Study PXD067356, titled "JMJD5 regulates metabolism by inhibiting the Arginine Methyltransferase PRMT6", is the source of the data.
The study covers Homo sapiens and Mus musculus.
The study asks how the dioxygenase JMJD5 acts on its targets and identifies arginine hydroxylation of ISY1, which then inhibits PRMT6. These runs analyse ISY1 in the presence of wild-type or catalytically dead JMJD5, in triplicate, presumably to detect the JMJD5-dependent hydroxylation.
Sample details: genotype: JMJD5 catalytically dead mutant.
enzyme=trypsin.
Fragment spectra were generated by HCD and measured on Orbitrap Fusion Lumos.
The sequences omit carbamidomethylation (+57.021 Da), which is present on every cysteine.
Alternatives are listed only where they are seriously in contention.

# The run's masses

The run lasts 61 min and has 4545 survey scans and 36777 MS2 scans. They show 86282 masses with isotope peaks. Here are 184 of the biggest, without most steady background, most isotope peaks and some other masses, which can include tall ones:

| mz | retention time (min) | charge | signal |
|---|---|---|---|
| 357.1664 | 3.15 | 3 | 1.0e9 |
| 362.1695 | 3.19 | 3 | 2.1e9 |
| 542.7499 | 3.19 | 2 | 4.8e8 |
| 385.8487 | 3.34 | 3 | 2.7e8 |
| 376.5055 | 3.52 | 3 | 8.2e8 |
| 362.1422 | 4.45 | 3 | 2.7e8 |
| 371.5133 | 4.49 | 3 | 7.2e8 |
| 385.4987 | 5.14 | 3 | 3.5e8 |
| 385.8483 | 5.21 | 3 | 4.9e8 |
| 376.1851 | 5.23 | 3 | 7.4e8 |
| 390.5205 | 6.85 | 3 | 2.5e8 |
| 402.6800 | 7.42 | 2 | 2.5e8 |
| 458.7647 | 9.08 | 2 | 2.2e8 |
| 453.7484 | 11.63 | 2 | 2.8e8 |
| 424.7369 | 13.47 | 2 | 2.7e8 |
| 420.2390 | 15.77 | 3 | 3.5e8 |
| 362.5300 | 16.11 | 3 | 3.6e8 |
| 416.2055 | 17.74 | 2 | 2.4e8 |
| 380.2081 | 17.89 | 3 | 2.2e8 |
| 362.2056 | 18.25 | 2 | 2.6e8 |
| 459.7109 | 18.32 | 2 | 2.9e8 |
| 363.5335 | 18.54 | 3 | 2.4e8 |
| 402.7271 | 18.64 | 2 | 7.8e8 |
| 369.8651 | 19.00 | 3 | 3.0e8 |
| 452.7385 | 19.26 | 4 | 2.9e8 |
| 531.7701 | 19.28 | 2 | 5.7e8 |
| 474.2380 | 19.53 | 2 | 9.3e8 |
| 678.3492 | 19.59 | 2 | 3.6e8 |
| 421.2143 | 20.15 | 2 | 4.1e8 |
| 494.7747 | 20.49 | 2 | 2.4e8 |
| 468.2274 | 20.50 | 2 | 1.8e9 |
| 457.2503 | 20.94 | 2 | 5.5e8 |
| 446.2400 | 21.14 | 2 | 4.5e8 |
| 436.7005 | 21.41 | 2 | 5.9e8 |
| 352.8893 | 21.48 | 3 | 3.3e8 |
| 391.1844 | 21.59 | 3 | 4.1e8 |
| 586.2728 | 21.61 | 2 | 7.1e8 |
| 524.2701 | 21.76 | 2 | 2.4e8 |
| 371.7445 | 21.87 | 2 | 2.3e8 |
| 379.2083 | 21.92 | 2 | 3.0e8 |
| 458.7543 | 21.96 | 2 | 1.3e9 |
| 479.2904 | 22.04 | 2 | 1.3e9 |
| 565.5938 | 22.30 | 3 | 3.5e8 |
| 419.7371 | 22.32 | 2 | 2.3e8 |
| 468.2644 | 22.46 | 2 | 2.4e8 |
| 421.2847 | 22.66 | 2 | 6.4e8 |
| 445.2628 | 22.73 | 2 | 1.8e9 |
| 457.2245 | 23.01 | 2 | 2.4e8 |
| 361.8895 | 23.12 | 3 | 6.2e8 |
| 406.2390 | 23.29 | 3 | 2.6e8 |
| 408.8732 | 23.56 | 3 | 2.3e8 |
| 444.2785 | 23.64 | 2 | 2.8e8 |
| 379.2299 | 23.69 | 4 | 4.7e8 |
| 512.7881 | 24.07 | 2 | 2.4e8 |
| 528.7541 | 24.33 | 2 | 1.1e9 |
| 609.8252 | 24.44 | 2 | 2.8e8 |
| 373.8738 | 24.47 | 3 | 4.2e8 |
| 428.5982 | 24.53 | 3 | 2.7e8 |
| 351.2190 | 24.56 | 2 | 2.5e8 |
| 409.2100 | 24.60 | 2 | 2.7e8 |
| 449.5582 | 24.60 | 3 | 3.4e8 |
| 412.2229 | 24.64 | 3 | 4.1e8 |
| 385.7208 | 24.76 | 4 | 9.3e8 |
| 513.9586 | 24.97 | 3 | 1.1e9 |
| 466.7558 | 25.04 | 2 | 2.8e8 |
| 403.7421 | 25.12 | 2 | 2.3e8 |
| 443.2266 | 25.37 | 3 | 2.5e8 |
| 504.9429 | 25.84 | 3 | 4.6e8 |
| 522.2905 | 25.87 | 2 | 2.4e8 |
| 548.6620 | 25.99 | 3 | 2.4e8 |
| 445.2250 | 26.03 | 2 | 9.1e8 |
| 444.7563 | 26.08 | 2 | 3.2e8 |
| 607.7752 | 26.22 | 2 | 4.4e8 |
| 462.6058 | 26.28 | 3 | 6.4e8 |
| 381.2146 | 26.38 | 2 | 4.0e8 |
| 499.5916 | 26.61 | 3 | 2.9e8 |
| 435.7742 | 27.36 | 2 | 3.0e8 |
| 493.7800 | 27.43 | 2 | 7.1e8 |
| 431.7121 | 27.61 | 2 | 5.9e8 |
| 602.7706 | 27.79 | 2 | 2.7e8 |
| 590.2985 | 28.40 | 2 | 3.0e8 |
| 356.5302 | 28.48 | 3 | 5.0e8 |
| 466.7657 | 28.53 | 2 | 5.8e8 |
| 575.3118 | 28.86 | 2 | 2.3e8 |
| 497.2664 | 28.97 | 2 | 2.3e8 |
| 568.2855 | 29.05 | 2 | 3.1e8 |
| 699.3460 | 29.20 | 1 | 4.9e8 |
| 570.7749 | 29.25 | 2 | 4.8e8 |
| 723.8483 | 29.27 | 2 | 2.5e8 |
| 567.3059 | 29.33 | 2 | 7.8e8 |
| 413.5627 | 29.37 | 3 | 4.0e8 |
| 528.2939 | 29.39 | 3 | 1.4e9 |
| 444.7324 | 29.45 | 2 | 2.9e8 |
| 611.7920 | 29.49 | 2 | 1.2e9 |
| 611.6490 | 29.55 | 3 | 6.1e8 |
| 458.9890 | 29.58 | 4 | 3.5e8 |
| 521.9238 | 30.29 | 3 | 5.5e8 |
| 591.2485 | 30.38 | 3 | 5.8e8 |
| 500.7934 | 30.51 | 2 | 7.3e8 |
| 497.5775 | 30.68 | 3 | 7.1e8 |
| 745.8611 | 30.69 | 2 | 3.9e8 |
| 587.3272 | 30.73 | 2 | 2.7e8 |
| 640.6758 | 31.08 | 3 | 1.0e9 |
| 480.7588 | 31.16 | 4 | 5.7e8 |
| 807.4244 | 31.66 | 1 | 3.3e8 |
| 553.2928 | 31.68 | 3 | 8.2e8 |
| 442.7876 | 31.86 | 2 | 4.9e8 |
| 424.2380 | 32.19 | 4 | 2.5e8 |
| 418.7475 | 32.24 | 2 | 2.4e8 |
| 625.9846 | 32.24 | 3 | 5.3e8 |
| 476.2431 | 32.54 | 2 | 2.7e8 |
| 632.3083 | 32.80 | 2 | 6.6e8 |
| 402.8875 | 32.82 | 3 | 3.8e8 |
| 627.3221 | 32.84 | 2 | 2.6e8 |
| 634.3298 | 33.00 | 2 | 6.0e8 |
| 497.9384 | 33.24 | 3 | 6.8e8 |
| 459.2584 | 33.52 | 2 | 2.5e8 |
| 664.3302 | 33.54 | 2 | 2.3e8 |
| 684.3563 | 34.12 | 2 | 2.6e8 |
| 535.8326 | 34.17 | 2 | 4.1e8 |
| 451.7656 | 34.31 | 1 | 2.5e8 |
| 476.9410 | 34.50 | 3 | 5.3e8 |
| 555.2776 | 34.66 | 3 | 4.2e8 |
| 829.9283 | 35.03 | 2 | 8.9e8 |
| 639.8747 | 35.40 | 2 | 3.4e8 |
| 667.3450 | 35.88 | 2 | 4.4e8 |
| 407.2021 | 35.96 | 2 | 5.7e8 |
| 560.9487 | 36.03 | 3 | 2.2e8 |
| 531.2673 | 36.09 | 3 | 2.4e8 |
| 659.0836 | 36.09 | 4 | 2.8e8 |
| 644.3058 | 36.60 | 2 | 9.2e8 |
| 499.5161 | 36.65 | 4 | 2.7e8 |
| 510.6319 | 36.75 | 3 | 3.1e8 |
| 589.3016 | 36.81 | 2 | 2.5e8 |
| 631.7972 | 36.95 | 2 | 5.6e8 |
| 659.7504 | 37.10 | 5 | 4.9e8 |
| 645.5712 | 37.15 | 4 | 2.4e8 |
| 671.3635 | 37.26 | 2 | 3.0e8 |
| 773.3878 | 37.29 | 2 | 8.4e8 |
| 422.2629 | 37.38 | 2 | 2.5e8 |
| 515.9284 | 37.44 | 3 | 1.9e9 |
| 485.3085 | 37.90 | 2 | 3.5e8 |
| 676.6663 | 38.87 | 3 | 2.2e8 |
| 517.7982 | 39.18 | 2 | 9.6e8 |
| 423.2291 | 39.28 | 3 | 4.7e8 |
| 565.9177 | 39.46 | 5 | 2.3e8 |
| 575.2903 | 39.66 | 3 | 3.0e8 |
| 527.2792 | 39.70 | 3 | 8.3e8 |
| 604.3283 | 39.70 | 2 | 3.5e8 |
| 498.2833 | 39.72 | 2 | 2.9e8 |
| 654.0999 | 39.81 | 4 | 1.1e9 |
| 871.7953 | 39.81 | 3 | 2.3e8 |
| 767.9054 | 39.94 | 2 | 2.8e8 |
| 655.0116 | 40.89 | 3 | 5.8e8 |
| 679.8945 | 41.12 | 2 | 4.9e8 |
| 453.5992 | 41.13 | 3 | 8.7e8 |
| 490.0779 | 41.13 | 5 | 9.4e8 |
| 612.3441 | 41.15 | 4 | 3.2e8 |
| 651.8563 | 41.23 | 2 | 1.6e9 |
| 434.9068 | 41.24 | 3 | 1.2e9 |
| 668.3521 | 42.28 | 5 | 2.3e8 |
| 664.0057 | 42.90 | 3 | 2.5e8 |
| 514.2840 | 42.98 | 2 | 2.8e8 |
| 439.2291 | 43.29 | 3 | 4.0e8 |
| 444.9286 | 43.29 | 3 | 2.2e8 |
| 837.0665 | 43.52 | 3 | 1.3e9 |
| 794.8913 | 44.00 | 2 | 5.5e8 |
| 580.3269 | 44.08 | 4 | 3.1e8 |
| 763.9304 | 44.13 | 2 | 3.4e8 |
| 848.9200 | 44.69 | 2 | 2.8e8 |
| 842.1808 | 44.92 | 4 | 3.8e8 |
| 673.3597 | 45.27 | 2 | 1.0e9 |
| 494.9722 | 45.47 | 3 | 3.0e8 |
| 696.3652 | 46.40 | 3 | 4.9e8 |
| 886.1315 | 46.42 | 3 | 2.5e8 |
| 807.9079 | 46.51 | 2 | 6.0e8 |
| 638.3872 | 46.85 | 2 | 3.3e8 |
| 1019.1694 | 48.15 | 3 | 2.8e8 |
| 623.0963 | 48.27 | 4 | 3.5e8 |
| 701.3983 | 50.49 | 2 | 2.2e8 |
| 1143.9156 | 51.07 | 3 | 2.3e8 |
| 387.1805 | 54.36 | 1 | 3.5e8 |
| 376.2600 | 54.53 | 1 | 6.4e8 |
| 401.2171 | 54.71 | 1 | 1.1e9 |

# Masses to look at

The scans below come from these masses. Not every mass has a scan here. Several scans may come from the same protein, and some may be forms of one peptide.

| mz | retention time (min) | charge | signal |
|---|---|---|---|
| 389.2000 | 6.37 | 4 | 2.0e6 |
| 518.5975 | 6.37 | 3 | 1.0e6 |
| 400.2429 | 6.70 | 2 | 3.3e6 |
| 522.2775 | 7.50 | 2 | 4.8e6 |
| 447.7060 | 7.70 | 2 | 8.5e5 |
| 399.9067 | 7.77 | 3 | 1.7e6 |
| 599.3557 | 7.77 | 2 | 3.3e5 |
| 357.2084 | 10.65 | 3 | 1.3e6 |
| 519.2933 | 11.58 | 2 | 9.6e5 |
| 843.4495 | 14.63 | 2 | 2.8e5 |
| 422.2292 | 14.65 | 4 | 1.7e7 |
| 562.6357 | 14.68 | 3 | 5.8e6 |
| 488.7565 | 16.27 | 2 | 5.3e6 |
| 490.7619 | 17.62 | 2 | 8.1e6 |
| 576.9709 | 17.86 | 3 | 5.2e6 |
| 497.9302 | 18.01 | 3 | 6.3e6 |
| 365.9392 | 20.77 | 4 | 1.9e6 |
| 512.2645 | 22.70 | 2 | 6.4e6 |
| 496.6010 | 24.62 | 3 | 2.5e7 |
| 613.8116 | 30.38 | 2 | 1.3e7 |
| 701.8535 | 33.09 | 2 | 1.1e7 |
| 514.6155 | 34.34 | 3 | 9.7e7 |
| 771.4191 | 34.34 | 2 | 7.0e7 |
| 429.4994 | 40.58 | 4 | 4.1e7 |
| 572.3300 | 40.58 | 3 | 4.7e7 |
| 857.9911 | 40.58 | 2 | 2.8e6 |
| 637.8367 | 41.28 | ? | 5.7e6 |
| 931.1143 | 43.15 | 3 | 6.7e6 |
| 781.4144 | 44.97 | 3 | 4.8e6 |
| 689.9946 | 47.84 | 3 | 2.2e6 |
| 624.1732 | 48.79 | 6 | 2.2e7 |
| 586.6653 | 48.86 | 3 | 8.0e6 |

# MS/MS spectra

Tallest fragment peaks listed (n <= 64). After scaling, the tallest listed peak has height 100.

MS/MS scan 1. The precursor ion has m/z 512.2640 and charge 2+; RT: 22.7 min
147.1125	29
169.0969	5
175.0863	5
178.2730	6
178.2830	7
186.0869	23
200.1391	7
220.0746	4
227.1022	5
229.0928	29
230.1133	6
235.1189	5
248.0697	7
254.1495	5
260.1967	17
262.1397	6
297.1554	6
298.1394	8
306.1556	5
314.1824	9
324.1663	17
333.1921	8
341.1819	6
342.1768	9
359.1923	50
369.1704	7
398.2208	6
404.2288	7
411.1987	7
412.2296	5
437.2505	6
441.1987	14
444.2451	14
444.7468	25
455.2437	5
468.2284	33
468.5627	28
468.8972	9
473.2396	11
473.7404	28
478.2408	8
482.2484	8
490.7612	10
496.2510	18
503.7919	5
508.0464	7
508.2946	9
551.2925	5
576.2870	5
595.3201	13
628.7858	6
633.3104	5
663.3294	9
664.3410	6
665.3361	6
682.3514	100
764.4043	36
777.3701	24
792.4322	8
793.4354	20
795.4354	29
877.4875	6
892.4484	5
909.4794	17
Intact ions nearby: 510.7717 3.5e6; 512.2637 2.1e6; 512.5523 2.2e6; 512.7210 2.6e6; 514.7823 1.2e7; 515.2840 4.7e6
Top hit: (+43.01)-ANISVHPDK, good, 90%
Identified fragments:
147.1125  y1
229.0928  b2
235.1189  internal HP
262.1397  y2
314.1824  a3
324.1663  b3-18
341.1819  y3-18
342.1768  b3
359.1923  y3
398.2208  y7^2
411.1987  b4-18
437.2505  internal ISVH
455.2437  y8^2
478.2408  y4-18
496.2510  y4
595.3201  y5
664.3410  y6-18
665.3361  b6
682.3514  y6
795.4354  y7
892.4484  y8-17
909.4794  y8

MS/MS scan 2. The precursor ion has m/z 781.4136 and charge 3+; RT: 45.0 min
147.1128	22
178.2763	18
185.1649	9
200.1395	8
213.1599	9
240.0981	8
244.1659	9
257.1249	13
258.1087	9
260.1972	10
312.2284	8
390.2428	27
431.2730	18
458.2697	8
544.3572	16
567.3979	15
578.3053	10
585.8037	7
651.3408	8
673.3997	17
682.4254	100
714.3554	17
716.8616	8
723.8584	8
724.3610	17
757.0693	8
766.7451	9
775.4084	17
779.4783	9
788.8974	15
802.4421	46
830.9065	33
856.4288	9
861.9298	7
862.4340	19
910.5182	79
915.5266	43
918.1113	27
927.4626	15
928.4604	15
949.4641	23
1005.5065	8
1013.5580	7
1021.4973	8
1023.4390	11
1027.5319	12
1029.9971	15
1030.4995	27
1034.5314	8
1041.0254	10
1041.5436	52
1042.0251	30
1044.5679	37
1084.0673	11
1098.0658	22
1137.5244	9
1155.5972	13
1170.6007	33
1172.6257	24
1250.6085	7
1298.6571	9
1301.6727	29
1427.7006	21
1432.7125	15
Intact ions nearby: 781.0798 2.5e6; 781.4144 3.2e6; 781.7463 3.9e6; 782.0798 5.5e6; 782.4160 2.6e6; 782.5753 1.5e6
Top hit: RLLALDPMMEQEIEEIRQK, firm, 99%
Identified fragments:
147.1128  y1
240.0981  internal EQ-18
258.1087  internal EQ
390.2428  b7^2
431.2730  y3
458.2697  y7^2
544.3572  y4
567.3979  b5
578.3053  y9-17^2
585.8037  b10^2
651.3408  y10^2
673.3997  y5
682.4254  b6
714.3554  b12^2
716.8616  y11^2
775.4084  prec-18^3
779.4783  b7
802.4421  y6
830.9065  y13^2
910.5182  b8
915.5266  y7
1034.5314  b17^2
1044.5679  y8
1155.5972  y9-17
1170.6007  b10
1172.6257  y9
1298.6571  b11
1301.6727  y10
1427.7006  b12
1432.7125  y11

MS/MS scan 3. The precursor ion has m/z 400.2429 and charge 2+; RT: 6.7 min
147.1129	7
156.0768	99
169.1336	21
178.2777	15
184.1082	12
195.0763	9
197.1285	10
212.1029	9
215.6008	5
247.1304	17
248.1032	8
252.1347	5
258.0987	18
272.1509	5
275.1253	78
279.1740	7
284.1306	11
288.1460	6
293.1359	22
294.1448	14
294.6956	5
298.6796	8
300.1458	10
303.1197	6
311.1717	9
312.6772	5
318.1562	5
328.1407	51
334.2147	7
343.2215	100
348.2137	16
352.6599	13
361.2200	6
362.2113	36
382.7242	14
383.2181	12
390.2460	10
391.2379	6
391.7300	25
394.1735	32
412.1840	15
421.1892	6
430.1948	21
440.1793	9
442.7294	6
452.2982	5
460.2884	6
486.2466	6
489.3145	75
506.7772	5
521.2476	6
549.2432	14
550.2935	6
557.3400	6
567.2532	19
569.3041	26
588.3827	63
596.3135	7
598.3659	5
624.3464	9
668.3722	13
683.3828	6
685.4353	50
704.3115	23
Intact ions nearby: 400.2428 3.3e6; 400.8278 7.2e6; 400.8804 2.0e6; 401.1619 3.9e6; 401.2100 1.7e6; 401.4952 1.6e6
Top hit: NPVVRSK, good, 95%
Identified fragments:
147.1129  y1
184.1082  a2
195.0763  b2-17
212.1029  b2
294.1448  b3-17
294.6956  y5^2
311.1717  b3
334.2147  y6-18^2
343.2215  y6^2
390.2460  y3
391.2379  prec-18^2
391.7300  prec-17^2
452.2982  internal PVVR
489.3145  y4
588.3827  y5
685.4353  y6

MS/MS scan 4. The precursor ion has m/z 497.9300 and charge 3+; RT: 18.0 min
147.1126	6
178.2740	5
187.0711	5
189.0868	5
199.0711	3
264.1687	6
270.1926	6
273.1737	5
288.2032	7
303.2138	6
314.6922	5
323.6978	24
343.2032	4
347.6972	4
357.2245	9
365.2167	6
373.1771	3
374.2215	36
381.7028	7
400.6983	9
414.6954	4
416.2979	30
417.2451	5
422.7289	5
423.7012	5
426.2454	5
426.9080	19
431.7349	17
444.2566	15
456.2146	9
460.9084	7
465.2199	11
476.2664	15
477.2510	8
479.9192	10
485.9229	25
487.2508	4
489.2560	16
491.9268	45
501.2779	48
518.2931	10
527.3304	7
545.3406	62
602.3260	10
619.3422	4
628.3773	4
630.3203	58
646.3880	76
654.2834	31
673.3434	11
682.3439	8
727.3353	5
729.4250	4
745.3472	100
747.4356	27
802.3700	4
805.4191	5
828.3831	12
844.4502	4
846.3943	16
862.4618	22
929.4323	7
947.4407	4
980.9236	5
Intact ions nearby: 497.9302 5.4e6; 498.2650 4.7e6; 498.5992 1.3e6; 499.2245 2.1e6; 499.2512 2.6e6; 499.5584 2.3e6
Top hit: RLSSGEDTTELRK, firm, 99%
Identified fragments:
147.1126  y1
187.0711  internal GE
264.1687  y4-18^2
270.1926  b2
273.1737  y4^2
303.2138  y2
314.6922  y5-18^2
323.6978  y5^2
357.2245  b3
365.2167  y6-18^2
373.1771  b7^2
374.2215  y6^2
414.6954  b8-18^2
416.2979  y3
422.7289  y7-18^2
423.7012  b8^2
426.2454  b4-18
431.7349  y7^2
444.2566  b4
465.2199  b9-18^2
487.2508  y8-18^2
491.9268  prec-18^3
501.2779  b5
527.3304  y4-18
545.3406  y4
602.3260  a6
628.3773  y5-18
630.3203  b6
646.3880  y5
673.3434  b12^2
727.3353  b7-18
729.4250  y6-18
745.3472  b7
747.4356  y6
828.3831  b8-18
844.4502  y7-18
846.3943  b8
862.4618  y7
929.4323  b9-18
947.4407  b9

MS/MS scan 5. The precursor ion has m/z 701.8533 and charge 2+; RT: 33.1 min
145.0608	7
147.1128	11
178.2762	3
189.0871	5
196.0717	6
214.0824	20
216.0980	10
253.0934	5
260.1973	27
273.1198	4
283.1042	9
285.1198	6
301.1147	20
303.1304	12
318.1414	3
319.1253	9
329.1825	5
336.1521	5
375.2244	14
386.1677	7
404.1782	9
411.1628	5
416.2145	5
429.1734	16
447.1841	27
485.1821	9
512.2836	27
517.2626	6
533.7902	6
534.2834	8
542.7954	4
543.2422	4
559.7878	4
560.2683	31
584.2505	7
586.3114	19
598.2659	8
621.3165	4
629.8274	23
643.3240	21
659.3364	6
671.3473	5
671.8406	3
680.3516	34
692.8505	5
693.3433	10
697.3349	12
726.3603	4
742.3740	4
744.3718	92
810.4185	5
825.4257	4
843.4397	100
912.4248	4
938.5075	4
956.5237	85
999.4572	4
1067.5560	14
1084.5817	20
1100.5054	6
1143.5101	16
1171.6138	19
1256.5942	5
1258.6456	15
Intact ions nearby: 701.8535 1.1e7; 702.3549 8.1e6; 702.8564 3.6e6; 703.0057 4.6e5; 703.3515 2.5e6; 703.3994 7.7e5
Top hit: (+43.01)-TSSQLVTMHDLK, good, 90%
Identified fragments:
145.0608  b1
147.1128  y1
214.0824  b2-18
216.0980  internal SQ
253.0934  internal HD
260.1973  y2
285.1198  internal SSQ-18
301.1147  b3-18
303.1304  internal SSQ
319.1253  b3
329.1825  internal SQL
375.2244  y3
416.2145  internal SSQL
429.1734  b4-18
447.1841  b4
485.1821  internal TMHD
512.2836  y4
533.7902  y9-18^2
534.2834  y9-17^2
542.7954  y9^2
543.2422  b5-17
560.2683  b5
586.3114  y10^2
621.3165  y11-17^2
629.8274  y11^2
643.3240  y5
659.3364  b6
692.8505  prec-18^2
693.3433  prec-17^2
726.3603  y6-18
742.3740  b7-18
744.3718  y6
825.4257  y7-18
843.4397  y7
938.5075  y8-18
956.5237  y8
1067.5560  y9-17
1084.5817  y9
1143.5101  b10
1171.6138  y10
1256.5942  b11
1258.6456  y11

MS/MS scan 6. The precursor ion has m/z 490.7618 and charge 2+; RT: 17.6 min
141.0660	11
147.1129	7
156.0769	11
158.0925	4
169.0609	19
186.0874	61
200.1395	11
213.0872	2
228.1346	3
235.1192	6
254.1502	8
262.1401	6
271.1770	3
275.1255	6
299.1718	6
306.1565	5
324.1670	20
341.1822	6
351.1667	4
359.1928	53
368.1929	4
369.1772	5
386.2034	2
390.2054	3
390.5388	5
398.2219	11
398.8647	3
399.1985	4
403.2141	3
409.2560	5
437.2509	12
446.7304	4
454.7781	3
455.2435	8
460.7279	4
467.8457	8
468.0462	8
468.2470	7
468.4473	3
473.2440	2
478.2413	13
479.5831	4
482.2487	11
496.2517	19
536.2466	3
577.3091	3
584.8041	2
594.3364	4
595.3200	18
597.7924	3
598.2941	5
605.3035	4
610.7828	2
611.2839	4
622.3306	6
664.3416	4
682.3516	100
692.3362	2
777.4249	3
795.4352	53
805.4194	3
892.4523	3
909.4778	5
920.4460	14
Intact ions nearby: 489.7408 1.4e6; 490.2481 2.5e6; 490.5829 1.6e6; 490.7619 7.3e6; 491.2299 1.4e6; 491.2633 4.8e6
Compared with scan 1, the neutral mass is about 43.00 Da lighter. Recurring here: scan 1's y3, y4, y5, y6, y7, y7^2, y8 and y8^2. Moved by the same mass: that scan's b2 to 186.0874, b3 to 299.1718, b6 to 622.3306.
Top hit: ANISVHPDK, firm, 99%
Identified fragments:
147.1129  y1
158.0925  a2
169.0609  b2-17
186.0874  b2
200.1395  internal NI-28
213.0872  internal PD
228.1346  internal NI
235.1192  internal HP
262.1401  y2
271.1770  a3
299.1718  b3
306.1565  internal SVH-18
324.1670  internal SVH
341.1822  y3-18
359.1928  y3
368.1929  b4-18
369.1772  b4-17
386.2034  b4
398.2219  y7^2
437.2509  internal ISVH
446.7304  y8-17^2
455.2435  y8^2
468.2470  b5-17
478.2413  y4-18
482.2487  prec-17^2
496.2517  y4
577.3091  y5-18
594.3364  a6
595.3200  y5
605.3035  b6-17
622.3306  b6
664.3416  y6-18
682.3516  y6
777.4249  y7-18
795.4352  y7
892.4523  y8-17
909.4778  y8

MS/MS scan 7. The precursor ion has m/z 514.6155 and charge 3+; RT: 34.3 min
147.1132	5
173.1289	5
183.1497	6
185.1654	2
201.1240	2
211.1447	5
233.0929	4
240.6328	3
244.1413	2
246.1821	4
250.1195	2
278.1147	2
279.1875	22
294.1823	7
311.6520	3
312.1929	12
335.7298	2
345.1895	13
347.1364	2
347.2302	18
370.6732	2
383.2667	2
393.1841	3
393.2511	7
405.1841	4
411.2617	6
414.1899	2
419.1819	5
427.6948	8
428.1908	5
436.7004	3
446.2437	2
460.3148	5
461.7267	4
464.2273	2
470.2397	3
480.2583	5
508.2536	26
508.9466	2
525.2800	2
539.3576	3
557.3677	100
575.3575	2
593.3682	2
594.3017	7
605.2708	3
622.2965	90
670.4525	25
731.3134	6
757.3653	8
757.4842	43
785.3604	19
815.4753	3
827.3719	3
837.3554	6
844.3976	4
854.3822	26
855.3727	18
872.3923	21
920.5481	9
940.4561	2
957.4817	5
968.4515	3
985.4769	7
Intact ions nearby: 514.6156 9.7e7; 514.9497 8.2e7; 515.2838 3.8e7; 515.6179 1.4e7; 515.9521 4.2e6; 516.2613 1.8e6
Top hit: RSTYNYSLPITVK, firm, 99%
Identified fragments:
147.1132  y1
173.1289  internal SL-28
183.1497  internal LP-28
201.1240  internal SL
211.1447  internal LP
244.1413  b2
246.1821  y2
250.1195  internal YN-28
278.1147  internal YN
279.1875  y5^2
294.1823  internal PIT-18
311.6520  b5^2
312.1929  internal PIT
335.7298  y6^2
345.1895  b3
347.2302  y3
393.1841  b6^2
411.2617  internal SLPI
427.6948  b7-18^2
428.1908  b7-17^2
436.7004  b7^2
460.3148  y4
480.2583  a4
508.2536  b4
508.9466  prec-17^3
539.3576  y5-18
557.3677  y5
594.3017  a5
605.2708  b5-17
622.2965  b5
670.4525  y6
757.3653  a6
757.4842  y7
785.3604  b6
844.3976  a7
854.3822  b7-18
855.3727  b7-17
872.3923  b7
920.5481  y8
957.4817  a8
968.4515  b8-17
985.4769  b8

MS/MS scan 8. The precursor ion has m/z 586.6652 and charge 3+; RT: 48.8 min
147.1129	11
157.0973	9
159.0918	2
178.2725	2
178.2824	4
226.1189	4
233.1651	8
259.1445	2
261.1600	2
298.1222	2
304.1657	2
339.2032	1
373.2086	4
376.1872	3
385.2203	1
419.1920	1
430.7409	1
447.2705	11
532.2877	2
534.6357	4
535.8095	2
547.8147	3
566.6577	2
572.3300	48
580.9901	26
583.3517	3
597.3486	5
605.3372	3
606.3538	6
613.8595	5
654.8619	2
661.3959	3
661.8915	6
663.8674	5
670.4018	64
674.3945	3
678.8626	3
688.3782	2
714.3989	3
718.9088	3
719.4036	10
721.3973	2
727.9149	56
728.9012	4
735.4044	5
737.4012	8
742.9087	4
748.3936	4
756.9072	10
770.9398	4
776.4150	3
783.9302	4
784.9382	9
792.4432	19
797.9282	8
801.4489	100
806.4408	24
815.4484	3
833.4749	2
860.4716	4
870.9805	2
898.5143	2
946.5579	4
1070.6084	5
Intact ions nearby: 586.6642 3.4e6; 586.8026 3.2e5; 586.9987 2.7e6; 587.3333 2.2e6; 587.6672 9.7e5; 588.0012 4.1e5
Top hit: (+43.01)-LFDIRPIWSRNAVK, good, 85%
Identified fragments:
147.1129  y1
157.0973  b1
159.0918  immonium W
304.1657  b2
376.1872  internal FDI
385.2203  internal DIR
419.1920  b3
430.7409  y7^2
447.2705  y11^3
532.2877  internal FDIR
534.6357  y13^3
535.8095  y9^2
580.9901  prec-17^3
613.8595  y10^2
661.3959  y11-18^2
661.8915  y11-17^2
670.4018  y11^2
674.3945  y6
688.3782  b5
718.9088  y12-18^2
719.4036  y12-17^2
727.9149  y12^2
748.3936  b12-17^2
756.9072  b12^2
792.4432  y13-18^2
797.9282  b13-17^2
801.4489  y13^2
806.4408  b13^2
860.4716  y7
898.5143  b7
1070.6084  y9

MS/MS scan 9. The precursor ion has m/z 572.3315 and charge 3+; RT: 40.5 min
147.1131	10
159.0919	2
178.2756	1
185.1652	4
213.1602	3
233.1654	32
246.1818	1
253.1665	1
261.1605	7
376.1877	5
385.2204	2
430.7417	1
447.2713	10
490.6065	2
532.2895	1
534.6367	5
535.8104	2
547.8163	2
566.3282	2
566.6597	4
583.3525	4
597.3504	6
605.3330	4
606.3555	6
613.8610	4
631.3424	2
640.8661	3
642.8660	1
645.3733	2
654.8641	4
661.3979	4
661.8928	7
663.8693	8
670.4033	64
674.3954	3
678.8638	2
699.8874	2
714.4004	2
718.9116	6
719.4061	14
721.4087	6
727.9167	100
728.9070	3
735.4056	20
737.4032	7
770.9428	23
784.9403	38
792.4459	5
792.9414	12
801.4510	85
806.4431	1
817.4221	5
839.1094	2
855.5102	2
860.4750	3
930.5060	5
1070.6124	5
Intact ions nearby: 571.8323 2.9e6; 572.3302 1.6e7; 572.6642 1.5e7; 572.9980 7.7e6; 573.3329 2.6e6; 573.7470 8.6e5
Relative to scan 8, the neutral mass is about 43.00 Da lighter. Recurring here: that scan's y9, y9^2, y10^2, y11^2, y11^3, y12^2, y13^2 and y13^3. Moved by the same mass, divided by the ion's charge: that scan's b2 to 261.1605, b3 to 376.1877, b5 to 645.3733, b7 to 855.5102, b12^2 to 735.4056.
Top hit: LFDIRPIWSRNAVK, firm, 99%
Identified fragments:
147.1131  y1
159.0919  immonium W
233.1654  a2
246.1818  y2
261.1605  b2
376.1877  b3
385.2204  internal DIR
430.7417  y7^2
447.2713  y11^3
532.2895  internal FDIR
534.6367  y13^3
535.8104  y9^2
566.3282  prec-18^3
566.6597  prec-17^3
613.8610  y10^2
642.8660  b10^2
645.3733  b5
661.3979  y11-18^2
661.8928  y11-17^2
670.4033  y11^2
674.3954  y6
699.8874  b11^2
718.9116  y12-18^2
719.4061  y12-17^2
727.9167  y12^2
735.4056  b12^2
784.9403  b13^2
792.4459  y13-18^2
792.9414  y13-17^2
801.4510  y13^2
855.5102  b7
860.4750  y7
1070.6124  y9

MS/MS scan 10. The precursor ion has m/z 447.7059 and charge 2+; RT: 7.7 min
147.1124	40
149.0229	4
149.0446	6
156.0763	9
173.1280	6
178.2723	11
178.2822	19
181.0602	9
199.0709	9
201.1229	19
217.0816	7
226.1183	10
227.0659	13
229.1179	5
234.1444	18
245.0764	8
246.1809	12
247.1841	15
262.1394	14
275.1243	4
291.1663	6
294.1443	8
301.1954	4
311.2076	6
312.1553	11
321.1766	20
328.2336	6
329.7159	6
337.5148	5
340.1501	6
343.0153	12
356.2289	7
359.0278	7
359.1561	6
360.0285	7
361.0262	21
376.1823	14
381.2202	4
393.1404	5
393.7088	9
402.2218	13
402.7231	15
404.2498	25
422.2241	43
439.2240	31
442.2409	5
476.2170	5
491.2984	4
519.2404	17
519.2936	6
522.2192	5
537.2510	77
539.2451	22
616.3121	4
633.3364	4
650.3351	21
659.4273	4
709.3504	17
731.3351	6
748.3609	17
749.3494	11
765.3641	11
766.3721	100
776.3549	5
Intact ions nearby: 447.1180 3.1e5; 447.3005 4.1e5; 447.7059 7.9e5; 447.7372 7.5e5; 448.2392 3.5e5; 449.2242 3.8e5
Top hit: EDIDTSSK, firm, 99%
Identified fragments:
147.1124  y1
217.0816  a2
227.0659  b2-18
234.1444  y2
245.0764  b2
321.1766  y3
340.1501  b3-18
422.2241  y4
519.2404  y5-18
537.2510  y5
650.3351  y6
765.3641  y7

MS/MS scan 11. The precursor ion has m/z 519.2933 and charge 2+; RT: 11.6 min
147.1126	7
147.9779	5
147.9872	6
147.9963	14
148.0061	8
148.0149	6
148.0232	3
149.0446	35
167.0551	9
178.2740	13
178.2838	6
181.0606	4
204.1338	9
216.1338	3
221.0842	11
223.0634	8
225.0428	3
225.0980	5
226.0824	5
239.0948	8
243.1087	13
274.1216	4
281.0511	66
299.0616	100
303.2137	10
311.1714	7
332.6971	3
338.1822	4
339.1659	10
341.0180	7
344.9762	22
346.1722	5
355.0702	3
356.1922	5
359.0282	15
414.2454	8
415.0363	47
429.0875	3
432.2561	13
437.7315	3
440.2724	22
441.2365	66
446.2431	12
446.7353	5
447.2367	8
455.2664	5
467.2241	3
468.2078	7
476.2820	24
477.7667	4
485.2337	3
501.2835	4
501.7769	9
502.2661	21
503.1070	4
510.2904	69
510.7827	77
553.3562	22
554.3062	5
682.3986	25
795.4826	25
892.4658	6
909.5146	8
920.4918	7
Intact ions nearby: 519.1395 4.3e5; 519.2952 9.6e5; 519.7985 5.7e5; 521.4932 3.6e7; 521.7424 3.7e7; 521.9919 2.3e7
Top hit: QNLEIHRK, good, 90%
Identified fragments:
147.1126  y1
225.0980  b2-18
226.0824  b2-17
243.1087  b2
303.2137  y2
332.6971  y5-18^2
338.1822  b3-18
339.1659  b3-17
356.1922  b3
437.7315  b7-17^2
440.2724  y3
446.2431  b7^2
455.2664  y7^2
467.2241  b4-18
468.2078  b4-17
485.2337  b4
510.2904  prec-18^2
510.7827  prec-17^2
553.3562  y4
682.3986  y5
795.4826  y6

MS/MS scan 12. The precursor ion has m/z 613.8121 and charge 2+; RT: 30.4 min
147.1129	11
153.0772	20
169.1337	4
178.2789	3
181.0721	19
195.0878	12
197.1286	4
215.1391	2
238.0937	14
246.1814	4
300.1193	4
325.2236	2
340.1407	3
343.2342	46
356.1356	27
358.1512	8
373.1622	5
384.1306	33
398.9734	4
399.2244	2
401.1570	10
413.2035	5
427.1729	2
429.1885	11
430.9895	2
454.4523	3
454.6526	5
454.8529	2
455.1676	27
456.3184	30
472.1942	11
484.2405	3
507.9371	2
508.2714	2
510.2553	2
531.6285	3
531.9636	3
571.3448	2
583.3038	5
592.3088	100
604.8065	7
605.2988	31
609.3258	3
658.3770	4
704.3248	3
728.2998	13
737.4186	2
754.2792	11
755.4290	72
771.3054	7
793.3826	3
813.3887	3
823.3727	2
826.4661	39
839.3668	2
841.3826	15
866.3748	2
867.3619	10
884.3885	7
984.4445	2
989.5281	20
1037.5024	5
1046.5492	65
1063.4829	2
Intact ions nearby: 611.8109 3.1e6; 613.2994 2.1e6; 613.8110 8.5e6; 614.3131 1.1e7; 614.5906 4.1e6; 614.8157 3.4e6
Top hit: (+43.01)-HGYAPSDLPVK, good, 90%
Identified fragments:
147.1129  y1
153.0772  a1
169.1337  internal PV-28
181.0721  b1
197.1286  internal PV
238.0937  b2
246.1814  y2
300.1193  internal PSD
325.2236  y3-18
343.2342  y3
373.1622  a3
401.1570  b3
413.2035  internal PSDL
456.3184  y4
472.1942  b4
510.2553  internal PSDLP
571.3448  y5
604.8065  prec-18^2
605.2988  prec-17^2
609.3258  internal PSDLPV
658.3770  y6
737.4186  y7-18
755.4290  y7
771.3054  b7
826.4661  y8
866.3748  b8-18
884.3885  b8
989.5281  y9
1046.5492  y10

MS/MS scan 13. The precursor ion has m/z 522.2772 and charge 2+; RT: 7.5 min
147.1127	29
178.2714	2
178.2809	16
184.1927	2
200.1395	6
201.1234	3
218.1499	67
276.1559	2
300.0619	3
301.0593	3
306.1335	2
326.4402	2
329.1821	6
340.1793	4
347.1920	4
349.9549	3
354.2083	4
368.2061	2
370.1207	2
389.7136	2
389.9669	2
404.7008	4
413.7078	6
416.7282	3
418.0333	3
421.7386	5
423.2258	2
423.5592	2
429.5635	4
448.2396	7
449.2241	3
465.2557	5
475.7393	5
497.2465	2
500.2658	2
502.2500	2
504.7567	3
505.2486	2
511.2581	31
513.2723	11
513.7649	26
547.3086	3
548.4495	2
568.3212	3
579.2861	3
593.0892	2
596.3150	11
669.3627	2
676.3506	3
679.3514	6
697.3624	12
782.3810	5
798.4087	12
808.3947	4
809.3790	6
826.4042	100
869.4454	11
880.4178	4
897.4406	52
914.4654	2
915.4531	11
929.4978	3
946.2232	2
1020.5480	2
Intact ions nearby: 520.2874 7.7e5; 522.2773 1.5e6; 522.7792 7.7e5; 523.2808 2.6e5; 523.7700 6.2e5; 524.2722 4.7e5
Top hit: NPREVTEAK, firm, 99%
Identified fragments:
147.1127  y1
200.1395  y2-18
201.1234  y2-17
218.1499  y2
329.1821  y3-18
340.1793  b6-18^2
347.1920  y3
368.2061  b3
404.7008  b7-18^2
413.7078  b7^2
416.7282  y7^2
448.2396  y4
449.2241  b8^2
465.2557  y8^2
497.2465  b4
513.2723  prec-18^2
513.7649  prec-17^2
547.3086  y5
568.3212  a5
579.2861  b5-17
596.3150  b5
669.3627  a6
676.3506  y6
679.3514  b6-18
697.3624  b6
798.4087  a7
808.3947  b7-18
809.3790  b7-17
826.4042  b7
869.4454  a8
880.4178  b8-17
897.4406  b8
929.4978  y8

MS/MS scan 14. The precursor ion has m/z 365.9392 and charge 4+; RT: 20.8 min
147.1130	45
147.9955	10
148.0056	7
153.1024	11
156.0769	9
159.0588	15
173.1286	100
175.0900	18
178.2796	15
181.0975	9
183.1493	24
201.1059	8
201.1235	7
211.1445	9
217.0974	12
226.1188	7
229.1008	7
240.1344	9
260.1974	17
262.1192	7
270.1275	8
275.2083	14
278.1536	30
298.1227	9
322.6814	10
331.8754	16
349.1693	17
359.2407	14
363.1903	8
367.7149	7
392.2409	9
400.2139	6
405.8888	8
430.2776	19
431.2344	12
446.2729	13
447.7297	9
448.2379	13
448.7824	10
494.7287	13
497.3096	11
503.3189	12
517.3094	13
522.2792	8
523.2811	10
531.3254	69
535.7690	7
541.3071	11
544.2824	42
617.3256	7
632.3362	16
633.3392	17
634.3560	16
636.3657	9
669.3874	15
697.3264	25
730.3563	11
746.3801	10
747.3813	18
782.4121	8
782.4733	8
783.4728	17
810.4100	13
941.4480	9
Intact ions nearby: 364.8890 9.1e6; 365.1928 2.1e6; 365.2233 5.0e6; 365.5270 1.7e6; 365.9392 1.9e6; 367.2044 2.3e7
Top hit: NMKPEERANIMK, fair, 70%
Identified fragments:
147.1130  y1
278.1536  y2
363.1903  y9^3
405.8888  y10^3
431.2344  y7^2
535.7690  y9-17^2
544.2824  y9^2
Further peaks fit a co-eluting peptide: SLFNDAGNKK, 3+, precursor 365.19. Ions: b2 201.1235, y2 275.2083, y4 446.2729, y5 517.3094, y6 632.3362, y7 746.3801

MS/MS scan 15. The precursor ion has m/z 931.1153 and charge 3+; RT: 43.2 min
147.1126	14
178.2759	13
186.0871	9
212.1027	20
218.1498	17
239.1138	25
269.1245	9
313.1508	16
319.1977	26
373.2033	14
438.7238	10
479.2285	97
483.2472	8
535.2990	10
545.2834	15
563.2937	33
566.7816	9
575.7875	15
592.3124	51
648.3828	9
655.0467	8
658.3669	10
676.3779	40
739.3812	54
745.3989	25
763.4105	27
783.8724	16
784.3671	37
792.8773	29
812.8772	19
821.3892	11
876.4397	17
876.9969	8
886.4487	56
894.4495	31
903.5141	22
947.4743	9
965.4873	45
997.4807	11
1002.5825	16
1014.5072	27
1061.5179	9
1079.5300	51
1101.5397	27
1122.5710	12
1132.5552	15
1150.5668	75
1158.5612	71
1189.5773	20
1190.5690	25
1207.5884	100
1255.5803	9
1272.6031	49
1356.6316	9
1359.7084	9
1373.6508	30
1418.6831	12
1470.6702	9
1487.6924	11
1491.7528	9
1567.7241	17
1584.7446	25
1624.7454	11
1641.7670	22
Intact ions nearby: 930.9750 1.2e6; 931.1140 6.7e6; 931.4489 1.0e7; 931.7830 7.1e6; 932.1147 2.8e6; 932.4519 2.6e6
Top hit: HTGPGILSMANAGPNTNGSQFFICTAK, firm, 99%
Identified fragments:
147.1126  y1
186.0871  internal AN
212.1027  internal PN
218.1498  y2
239.1138  b2
269.1245  internal GPN
313.1508  internal PNT
319.1977  y3
373.2033  b8-18^2
438.7238  b9-18^2
479.2285  y4
483.2472  b10^2
535.2990  a6
545.2834  b6-18
563.2937  b6
566.7816  b12-18^2
575.7875  b12^2
592.3124  y5
648.3828  a7
658.3669  b7-18
676.3779  b7
739.3812  y6
745.3989  b8-18
763.4105  b8
783.8724  y14-18^2
784.3671  y14-17^2
792.8773  y14^2
812.8772  y15-17^2
821.3892  y15^2
876.4397  b9-18
886.4487  y7
894.4495  b9
947.4743  b10-18
965.4873  b10
997.4807  y8-17
1014.5072  y8
1061.5179  b11-18
1079.5300  b11
1101.5397  y9
1122.5710  a12
1132.5552  b12-18
1150.5668  b12
1158.5612  y10
1189.5773  b13-18
1190.5690  b13-17
1207.5884  b13
1255.5803  y11-17
1272.6031  y11
1356.6316  y12-17
1373.6508  y12
1418.6831  b15
1470.6702  y13-17
1487.6924  y13
1567.7241  y14-17
1584.7446  y14
1624.7454  y15-17
1641.7670  y15

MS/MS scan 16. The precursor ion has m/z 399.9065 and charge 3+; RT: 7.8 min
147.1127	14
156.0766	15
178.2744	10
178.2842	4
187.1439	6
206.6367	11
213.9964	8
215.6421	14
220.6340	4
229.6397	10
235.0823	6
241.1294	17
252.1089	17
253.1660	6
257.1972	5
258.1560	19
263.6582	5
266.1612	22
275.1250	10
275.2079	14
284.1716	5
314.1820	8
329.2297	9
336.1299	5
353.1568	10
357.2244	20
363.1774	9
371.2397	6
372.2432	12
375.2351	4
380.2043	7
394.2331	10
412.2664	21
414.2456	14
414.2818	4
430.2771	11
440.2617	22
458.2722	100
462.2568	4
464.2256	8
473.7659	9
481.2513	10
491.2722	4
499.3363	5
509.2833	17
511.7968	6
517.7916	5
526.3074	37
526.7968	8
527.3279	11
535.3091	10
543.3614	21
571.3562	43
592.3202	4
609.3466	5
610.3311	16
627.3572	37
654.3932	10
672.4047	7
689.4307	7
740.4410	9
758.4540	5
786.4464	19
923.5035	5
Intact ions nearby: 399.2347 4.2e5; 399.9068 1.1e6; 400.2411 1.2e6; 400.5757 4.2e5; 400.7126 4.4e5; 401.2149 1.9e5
Top hit: TRVTLTNHKK, firm, 99%
Identified fragments:
147.1127  y1
206.6367  y3^2
220.6340  b4-18^2
229.6397  b4^2
241.1294  b2-17
252.1089  internal NH
257.1972  y2-18
258.1560  b2
263.6582  y4^2
266.1612  internal HK
275.2079  y2
314.1820  y5^2
329.2297  a3
353.1568  internal TNH
357.2244  b3
380.2043  internal NHK
394.2331  prec-17^3
412.2664  y3
430.2771  a4
440.2617  b4-18
458.2722  b4
462.2568  b8^2
481.2513  internal TNHK
509.2833  y4-17
517.7916  b9-17^2
526.3074  y4
543.3614  a5
571.3562  b5
609.3466  y5-18
610.3311  y5-17
627.3572  y5
654.3932  b6-18
672.4047  b6
740.4410  y6
758.4540  a7
786.4464  b7
923.5035  b8

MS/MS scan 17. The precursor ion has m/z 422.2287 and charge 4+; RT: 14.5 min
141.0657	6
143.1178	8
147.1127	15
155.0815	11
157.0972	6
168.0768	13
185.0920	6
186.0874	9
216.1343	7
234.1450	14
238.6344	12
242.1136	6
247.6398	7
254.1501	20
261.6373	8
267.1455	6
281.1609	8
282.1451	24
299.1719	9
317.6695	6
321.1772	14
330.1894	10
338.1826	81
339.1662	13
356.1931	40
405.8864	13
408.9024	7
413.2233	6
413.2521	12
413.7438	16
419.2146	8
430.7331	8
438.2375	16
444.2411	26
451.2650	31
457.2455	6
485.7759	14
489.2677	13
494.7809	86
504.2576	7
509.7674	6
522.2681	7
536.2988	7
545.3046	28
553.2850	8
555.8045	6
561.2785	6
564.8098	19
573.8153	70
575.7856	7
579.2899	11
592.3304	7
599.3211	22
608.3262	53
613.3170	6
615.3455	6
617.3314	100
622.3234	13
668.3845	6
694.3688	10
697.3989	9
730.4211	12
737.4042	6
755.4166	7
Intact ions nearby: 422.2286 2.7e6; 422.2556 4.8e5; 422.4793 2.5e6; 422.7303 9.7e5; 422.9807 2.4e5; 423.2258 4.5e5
Top hit: QGLGPSGTSGARKPASSK, firm, 99%
Identified fragments:
147.1127  y1
155.0815  internal GP
157.0972  internal PS-28
168.0768  b2-18
185.0920  internal PS
186.0874  b2
216.1343  y2-18
234.1450  y2
242.1136  internal GPS
281.1609  b3-18
282.1451  b3-17
299.1719  b3
321.1772  y3
330.1894  y10^3
338.1826  b4-18
339.1662  b4-17
356.1931  b4
444.2411  y14^3
451.2650  y9^2
485.7759  y10-18^2
489.2677  y5
494.7809  y10^2
522.2681  b6-18
536.2988  y11-18^2
545.3046  y11^2
564.8098  y12-18^2
573.8153  y12^2
579.2899  b7-18
599.3211  b13^2
608.3262  y13-18^2
617.3314  y13^2
694.3688  y15^2

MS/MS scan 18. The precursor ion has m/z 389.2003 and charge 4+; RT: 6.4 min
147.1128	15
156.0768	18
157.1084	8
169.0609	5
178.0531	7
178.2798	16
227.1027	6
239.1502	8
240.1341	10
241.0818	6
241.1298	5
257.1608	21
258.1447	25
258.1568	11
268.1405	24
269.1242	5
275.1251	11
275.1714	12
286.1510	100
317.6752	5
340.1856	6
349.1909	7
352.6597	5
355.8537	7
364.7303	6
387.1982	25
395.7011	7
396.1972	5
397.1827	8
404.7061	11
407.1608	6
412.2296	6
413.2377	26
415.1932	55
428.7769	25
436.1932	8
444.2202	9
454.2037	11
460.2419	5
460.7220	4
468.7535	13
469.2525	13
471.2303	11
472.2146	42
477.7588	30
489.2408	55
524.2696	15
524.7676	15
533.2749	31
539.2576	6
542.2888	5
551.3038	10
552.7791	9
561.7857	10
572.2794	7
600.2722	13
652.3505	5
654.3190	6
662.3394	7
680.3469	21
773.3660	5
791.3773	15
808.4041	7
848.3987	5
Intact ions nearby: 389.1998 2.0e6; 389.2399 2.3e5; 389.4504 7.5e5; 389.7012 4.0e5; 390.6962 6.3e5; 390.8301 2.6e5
Top hit: REEGQESRLGHQK, firm, 99%
Identified fragments:
147.1128  y1
257.1608  y2-18
258.1447  y2-17
258.1568  a2
268.1405  b2-18
269.1242  b2-17
275.1714  y2
286.1510  b2
387.1982  a3
397.1827  b3-18
412.2296  y3
413.2377  y7^2
415.1932  b3
444.2202  a4
454.2037  b4-18
468.7535  y8-18^2
469.2525  y4
472.2146  b4
477.7588  y8^2
533.2749  y9-17^2
561.7857  y10-17^2
572.2794  a5
600.2722  b5

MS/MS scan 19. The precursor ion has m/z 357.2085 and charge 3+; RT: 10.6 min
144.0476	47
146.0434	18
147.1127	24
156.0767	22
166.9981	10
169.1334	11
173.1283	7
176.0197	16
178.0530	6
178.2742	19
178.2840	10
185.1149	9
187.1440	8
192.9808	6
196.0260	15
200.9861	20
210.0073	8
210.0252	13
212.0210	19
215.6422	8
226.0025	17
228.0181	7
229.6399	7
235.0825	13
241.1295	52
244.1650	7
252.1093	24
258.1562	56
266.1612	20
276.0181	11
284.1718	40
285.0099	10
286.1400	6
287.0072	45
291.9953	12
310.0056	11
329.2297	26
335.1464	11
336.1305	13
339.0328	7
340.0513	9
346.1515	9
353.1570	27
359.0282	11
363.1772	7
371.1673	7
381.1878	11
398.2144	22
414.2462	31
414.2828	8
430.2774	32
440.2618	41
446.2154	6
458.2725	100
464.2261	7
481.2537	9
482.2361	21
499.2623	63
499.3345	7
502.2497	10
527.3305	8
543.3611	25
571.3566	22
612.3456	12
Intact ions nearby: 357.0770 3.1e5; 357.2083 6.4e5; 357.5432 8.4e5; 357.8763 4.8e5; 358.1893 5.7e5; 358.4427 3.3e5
Compared with scan 16, this peptide measures about 128.09 Da lighter. Shared peaks include scan 16's b2, b4, b4^2, b5 and y1. Moved by the same mass: that scan's y3 to 284.1718 (y2 here), y4 to 398.2144 (y3 here), y5 to 499.2623 (y4 here), y6 to 612.3456 (y5 here).
Top hit: TRVTLTNHK, firm, 99%
Identified fragments:
147.1127  y1
229.6399  b4^2
241.1295  b2-17
252.1093  internal NH
258.1562  b2
266.1612  y2-18
284.1718  y2
329.2297  a3
335.1464  internal TNH-18
353.1570  internal TNH
381.1878  y3-17
398.2144  y3
430.2774  a4
440.2618  b4-18
458.2725  b4
481.2537  y4-18
482.2361  y4-17
499.2623  y4
543.3611  a5
571.3566  b5
612.3456  y5

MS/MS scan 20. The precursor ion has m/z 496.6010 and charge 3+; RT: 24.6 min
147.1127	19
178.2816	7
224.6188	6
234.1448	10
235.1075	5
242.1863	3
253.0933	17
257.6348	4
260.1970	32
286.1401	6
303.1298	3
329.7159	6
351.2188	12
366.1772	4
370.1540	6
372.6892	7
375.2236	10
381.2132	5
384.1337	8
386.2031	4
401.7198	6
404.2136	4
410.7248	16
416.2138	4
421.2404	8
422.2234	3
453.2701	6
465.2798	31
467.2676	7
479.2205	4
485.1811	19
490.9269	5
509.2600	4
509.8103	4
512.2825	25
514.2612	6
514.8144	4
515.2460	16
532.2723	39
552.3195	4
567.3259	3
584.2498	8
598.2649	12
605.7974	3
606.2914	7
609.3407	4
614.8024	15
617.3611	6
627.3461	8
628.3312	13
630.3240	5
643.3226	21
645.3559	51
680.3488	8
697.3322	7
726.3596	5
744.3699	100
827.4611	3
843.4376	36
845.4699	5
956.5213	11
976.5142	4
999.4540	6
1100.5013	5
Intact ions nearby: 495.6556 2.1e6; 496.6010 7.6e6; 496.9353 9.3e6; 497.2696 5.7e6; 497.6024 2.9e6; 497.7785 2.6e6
Compared with scan 5, the neutral mass is about 85.09 Da heavier. Shared peaks include that scan's y1, y2, y3, y4, y5, y6, y7 and y8. Shifted by that mass: that scan's b3 to 404.2136 (b4 here), b4 to 532.2723 (b5 here), b5 to 645.3559 (b6 here).
Top hit: KTSSQLVTMHDLK, firm, 99%
Identified fragments:
147.1127  y1
242.1863  y2-18
253.0933  internal HD
257.6348  b5-18^2
260.1970  y2
303.1298  internal SSQ
366.1772  internal HDL
370.1540  internal TMH
372.6892  y6^2
375.2236  y3
384.1337  internal MHD
386.2031  b4-18
404.2136  b4
416.2138  internal SSQL
422.2234  y7^2
485.1811  internal TMHD
490.9269  prec-17^3
512.2825  y4
514.2612  b5-18
515.2460  b5-17
532.2723  b5
605.7974  b11-18^2
606.2914  b11-17^2
614.8024  b11^2
617.3611  a6
627.3461  b6-18
628.3312  b6-17
643.3226  y5
645.3559  b6
680.3488  y12^2
726.3596  y6-18
744.3699  y6
827.4611  b8-18
843.4376  y7
845.4699  b8
956.5213  y8
976.5142  b9

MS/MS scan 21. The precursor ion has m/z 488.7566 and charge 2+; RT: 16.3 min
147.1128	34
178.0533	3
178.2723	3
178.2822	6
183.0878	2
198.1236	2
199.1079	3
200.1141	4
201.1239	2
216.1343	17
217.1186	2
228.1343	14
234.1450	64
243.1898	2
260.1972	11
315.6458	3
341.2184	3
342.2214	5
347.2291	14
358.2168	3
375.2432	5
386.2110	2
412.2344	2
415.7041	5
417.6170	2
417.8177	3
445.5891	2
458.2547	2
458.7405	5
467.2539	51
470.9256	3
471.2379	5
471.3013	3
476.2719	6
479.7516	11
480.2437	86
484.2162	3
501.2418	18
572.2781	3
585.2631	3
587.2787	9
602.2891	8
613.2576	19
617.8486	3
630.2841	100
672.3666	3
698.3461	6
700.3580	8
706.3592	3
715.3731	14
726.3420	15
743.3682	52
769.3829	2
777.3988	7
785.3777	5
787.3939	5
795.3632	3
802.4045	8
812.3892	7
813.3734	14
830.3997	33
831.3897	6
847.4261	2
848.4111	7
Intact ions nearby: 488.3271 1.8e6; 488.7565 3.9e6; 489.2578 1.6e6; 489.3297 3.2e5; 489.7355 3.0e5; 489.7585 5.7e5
Top hit: RQSEELSK, good, 95%
Identified fragments:
147.1128  y1
201.1239  internal LS
216.1343  y2-18
217.1186  y2-17
234.1450  y2
315.6458  b5^2
347.2291  y3
415.7041  b7^2
476.2719  y4
479.7516  prec-18^2
480.2437  prec-17^2
484.2162  b4-17
501.2418  b4
602.2891  a5
613.2576  b5-17
630.2841  b5
715.3731  a6
726.3420  b6-17
743.3682  b6
802.4045  a7
812.3892  b7-18
813.3734  b7-17
830.3997  b7

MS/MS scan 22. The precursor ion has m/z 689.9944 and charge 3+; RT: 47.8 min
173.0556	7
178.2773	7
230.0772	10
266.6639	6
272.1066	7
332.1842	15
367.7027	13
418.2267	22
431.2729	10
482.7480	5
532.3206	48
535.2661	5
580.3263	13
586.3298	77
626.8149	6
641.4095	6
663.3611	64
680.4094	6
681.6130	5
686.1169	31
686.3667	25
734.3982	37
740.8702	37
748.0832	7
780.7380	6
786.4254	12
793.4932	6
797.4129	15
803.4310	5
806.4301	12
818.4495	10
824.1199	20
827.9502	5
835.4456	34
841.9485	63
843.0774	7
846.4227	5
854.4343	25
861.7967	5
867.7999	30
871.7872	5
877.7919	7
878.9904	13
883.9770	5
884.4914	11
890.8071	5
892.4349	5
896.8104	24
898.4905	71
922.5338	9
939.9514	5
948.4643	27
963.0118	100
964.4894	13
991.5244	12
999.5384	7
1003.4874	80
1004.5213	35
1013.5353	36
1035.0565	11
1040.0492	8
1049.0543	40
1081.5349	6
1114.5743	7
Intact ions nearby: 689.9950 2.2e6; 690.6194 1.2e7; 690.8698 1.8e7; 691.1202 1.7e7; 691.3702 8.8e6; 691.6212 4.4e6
Top hit: (+43.01)-EGMNIVEAMERFGSRNGK, tentative, 40%
Identified fragments:
173.0556  b1
230.0772  b2
626.8149  y11^2
740.8702  y13^2
797.4129  y14^2
854.4343  y15^2
939.9514  y17-17^2
948.4643  y17^2

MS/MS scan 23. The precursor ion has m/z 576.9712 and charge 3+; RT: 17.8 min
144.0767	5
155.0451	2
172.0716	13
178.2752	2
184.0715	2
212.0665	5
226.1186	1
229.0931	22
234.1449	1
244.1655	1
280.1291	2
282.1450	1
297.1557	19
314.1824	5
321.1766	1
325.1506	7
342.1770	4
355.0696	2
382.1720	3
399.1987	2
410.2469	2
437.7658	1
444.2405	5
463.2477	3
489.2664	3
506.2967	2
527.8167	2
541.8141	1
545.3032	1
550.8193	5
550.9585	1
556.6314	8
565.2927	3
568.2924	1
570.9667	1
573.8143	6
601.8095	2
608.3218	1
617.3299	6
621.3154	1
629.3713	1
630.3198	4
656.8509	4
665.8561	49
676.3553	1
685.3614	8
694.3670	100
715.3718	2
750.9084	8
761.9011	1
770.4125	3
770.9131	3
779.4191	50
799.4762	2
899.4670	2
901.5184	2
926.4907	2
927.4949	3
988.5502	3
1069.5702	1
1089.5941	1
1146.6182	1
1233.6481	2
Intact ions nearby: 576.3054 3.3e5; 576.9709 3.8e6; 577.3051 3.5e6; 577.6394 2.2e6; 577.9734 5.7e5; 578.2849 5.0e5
Relative to scan 17, this peptide measures about 43.01 Da heavier. Recurring here: scan 17's y2, y3, y5, y11^2, y12^2, y13^2 and y15^2. Moved by the same mass: that scan's b2 to 229.0931, b3 to 342.1770, b4 to 399.1987.
Top hit: (+43.01)-QGLGPSGTSGARKPASSK, fair, 70%
Identified fragments:
144.0767  a1
172.0716  b1
212.0665  b2-17
229.0931  b2
234.1449  y2
314.1824  a3
321.1766  y3
325.1506  b3-17
342.1770  b3
382.1720  b4-17
399.1987  b4
463.2477  y15^3
489.2664  y5
545.3032  y11^2
570.9667  prec-18^3
573.8143  y12^2
608.3218  y13-18^2
617.3299  y13^2
656.8509  y14-18^2
665.8561  y14^2
685.3614  y15-18^2
694.3670  y15^2
750.9084  y16^2
770.4125  y17-18^2
770.9131  y17-17^2
779.4191  y17^2
901.5184  y9
988.5502  y10
1089.5941  y11
1146.6182  y12
1233.6481  y13

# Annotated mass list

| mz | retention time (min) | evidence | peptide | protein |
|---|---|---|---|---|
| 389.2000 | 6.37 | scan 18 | REEGQESRLGHQK | RBM6 |
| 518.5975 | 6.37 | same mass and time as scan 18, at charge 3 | REEGQESRLGHQK | RBM6 |
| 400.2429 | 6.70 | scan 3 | NPVVRSK | PRR5 |
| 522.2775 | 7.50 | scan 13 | NPREVTEAK | RBM6 |
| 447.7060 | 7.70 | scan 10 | EDIDTSSK | RBM6 |
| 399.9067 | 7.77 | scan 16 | TRVTLTNHKK | PLRG1 |
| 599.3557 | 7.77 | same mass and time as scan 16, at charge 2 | TRVTLTNHKK | PLRG1 |
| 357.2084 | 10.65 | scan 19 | TRVTLTNHK | PLRG1 |
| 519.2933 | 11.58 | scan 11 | QNLEIHRK | RBM6 |
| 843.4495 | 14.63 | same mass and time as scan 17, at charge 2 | QGLGPSGTSGARKPASSK | GTF3C5 |
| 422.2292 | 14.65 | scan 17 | QGLGPSGTSGARKPASSK | GTF3C5 |
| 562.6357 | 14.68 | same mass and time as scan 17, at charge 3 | QGLGPSGTSGARKPASSK | GTF3C5 |
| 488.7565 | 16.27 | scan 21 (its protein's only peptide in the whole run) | RQSEELSK | POF1B (rests on one peptide) |
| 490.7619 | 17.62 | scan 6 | ANISVHPDK | GTF3C5 |
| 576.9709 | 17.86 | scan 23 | (+43.01)-QGLGPSGTSGARKPASSK (uncertain) | GTF3C5, if the peptide is right |
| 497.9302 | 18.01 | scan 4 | RLSSGEDTTELRK | RBM27 |
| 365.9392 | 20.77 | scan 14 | NMKPEERANIMK (uncertain) | RBM27, if the peptide is right |
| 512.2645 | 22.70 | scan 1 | (+43.01)-ANISVHPDK | GTF3C5 |
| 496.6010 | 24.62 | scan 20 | KTSSQLVTMHDLK | GTF3C5 |
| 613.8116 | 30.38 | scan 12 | (+43.01)-HGYAPSDLPVK | GTF3C5 |
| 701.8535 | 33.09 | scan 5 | (+43.01)-TSSQLVTMHDLK | GTF3C5 |
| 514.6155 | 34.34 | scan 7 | RSTYNYSLPITVK | GTF3C5 |
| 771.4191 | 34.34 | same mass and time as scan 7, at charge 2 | RSTYNYSLPITVK | GTF3C5 |
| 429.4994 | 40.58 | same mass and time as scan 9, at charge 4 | LFDIRPIWSRNAVK | GTF3C5 |
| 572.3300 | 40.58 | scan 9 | LFDIRPIWSRNAVK | GTF3C5 |
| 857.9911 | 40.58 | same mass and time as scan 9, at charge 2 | LFDIRPIWSRNAVK | GTF3C5 |
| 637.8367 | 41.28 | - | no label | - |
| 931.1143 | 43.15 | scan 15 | HTGPGILSMANAGPNTNGSQFFICTAK | PPIA |
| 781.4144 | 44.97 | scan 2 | RLLALDPMMEQEIEEIRQK | STK4 |
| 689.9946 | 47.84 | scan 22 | (+43.01)-EGMNIVEAMERFGSRNGK (only a guess) | PPIA, if the peptide is right |
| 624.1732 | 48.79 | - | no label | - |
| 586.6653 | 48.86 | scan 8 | (+43.01)-LFDIRPIWSRNAVK | GTF3C5 |

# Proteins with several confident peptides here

- Scans 1, 5, 6, 7, 8, 9, 12, 17 and 20: 7 peptides of General transcription factor 3C polypeptide 5 (GTF3C5, Q9Y5Q8). These scans cover residues 257-279, 329-339 and 342-385 of its 519 residues. Scan 23 may belong here too.
- Scans 10, 11, 13 and 18: 4 peptides of RNA-binding protein 6 (RBM6, P78332). These scans cover residues 561-569, 607-619, 982-989 and 1047-1054 of its 1123 residues.
- Scans 16 and 19: 2 peptides of Pleiotropic regulator 1 (PLRG1, O43660). These scans cover residues 364-373 of its 514 residues.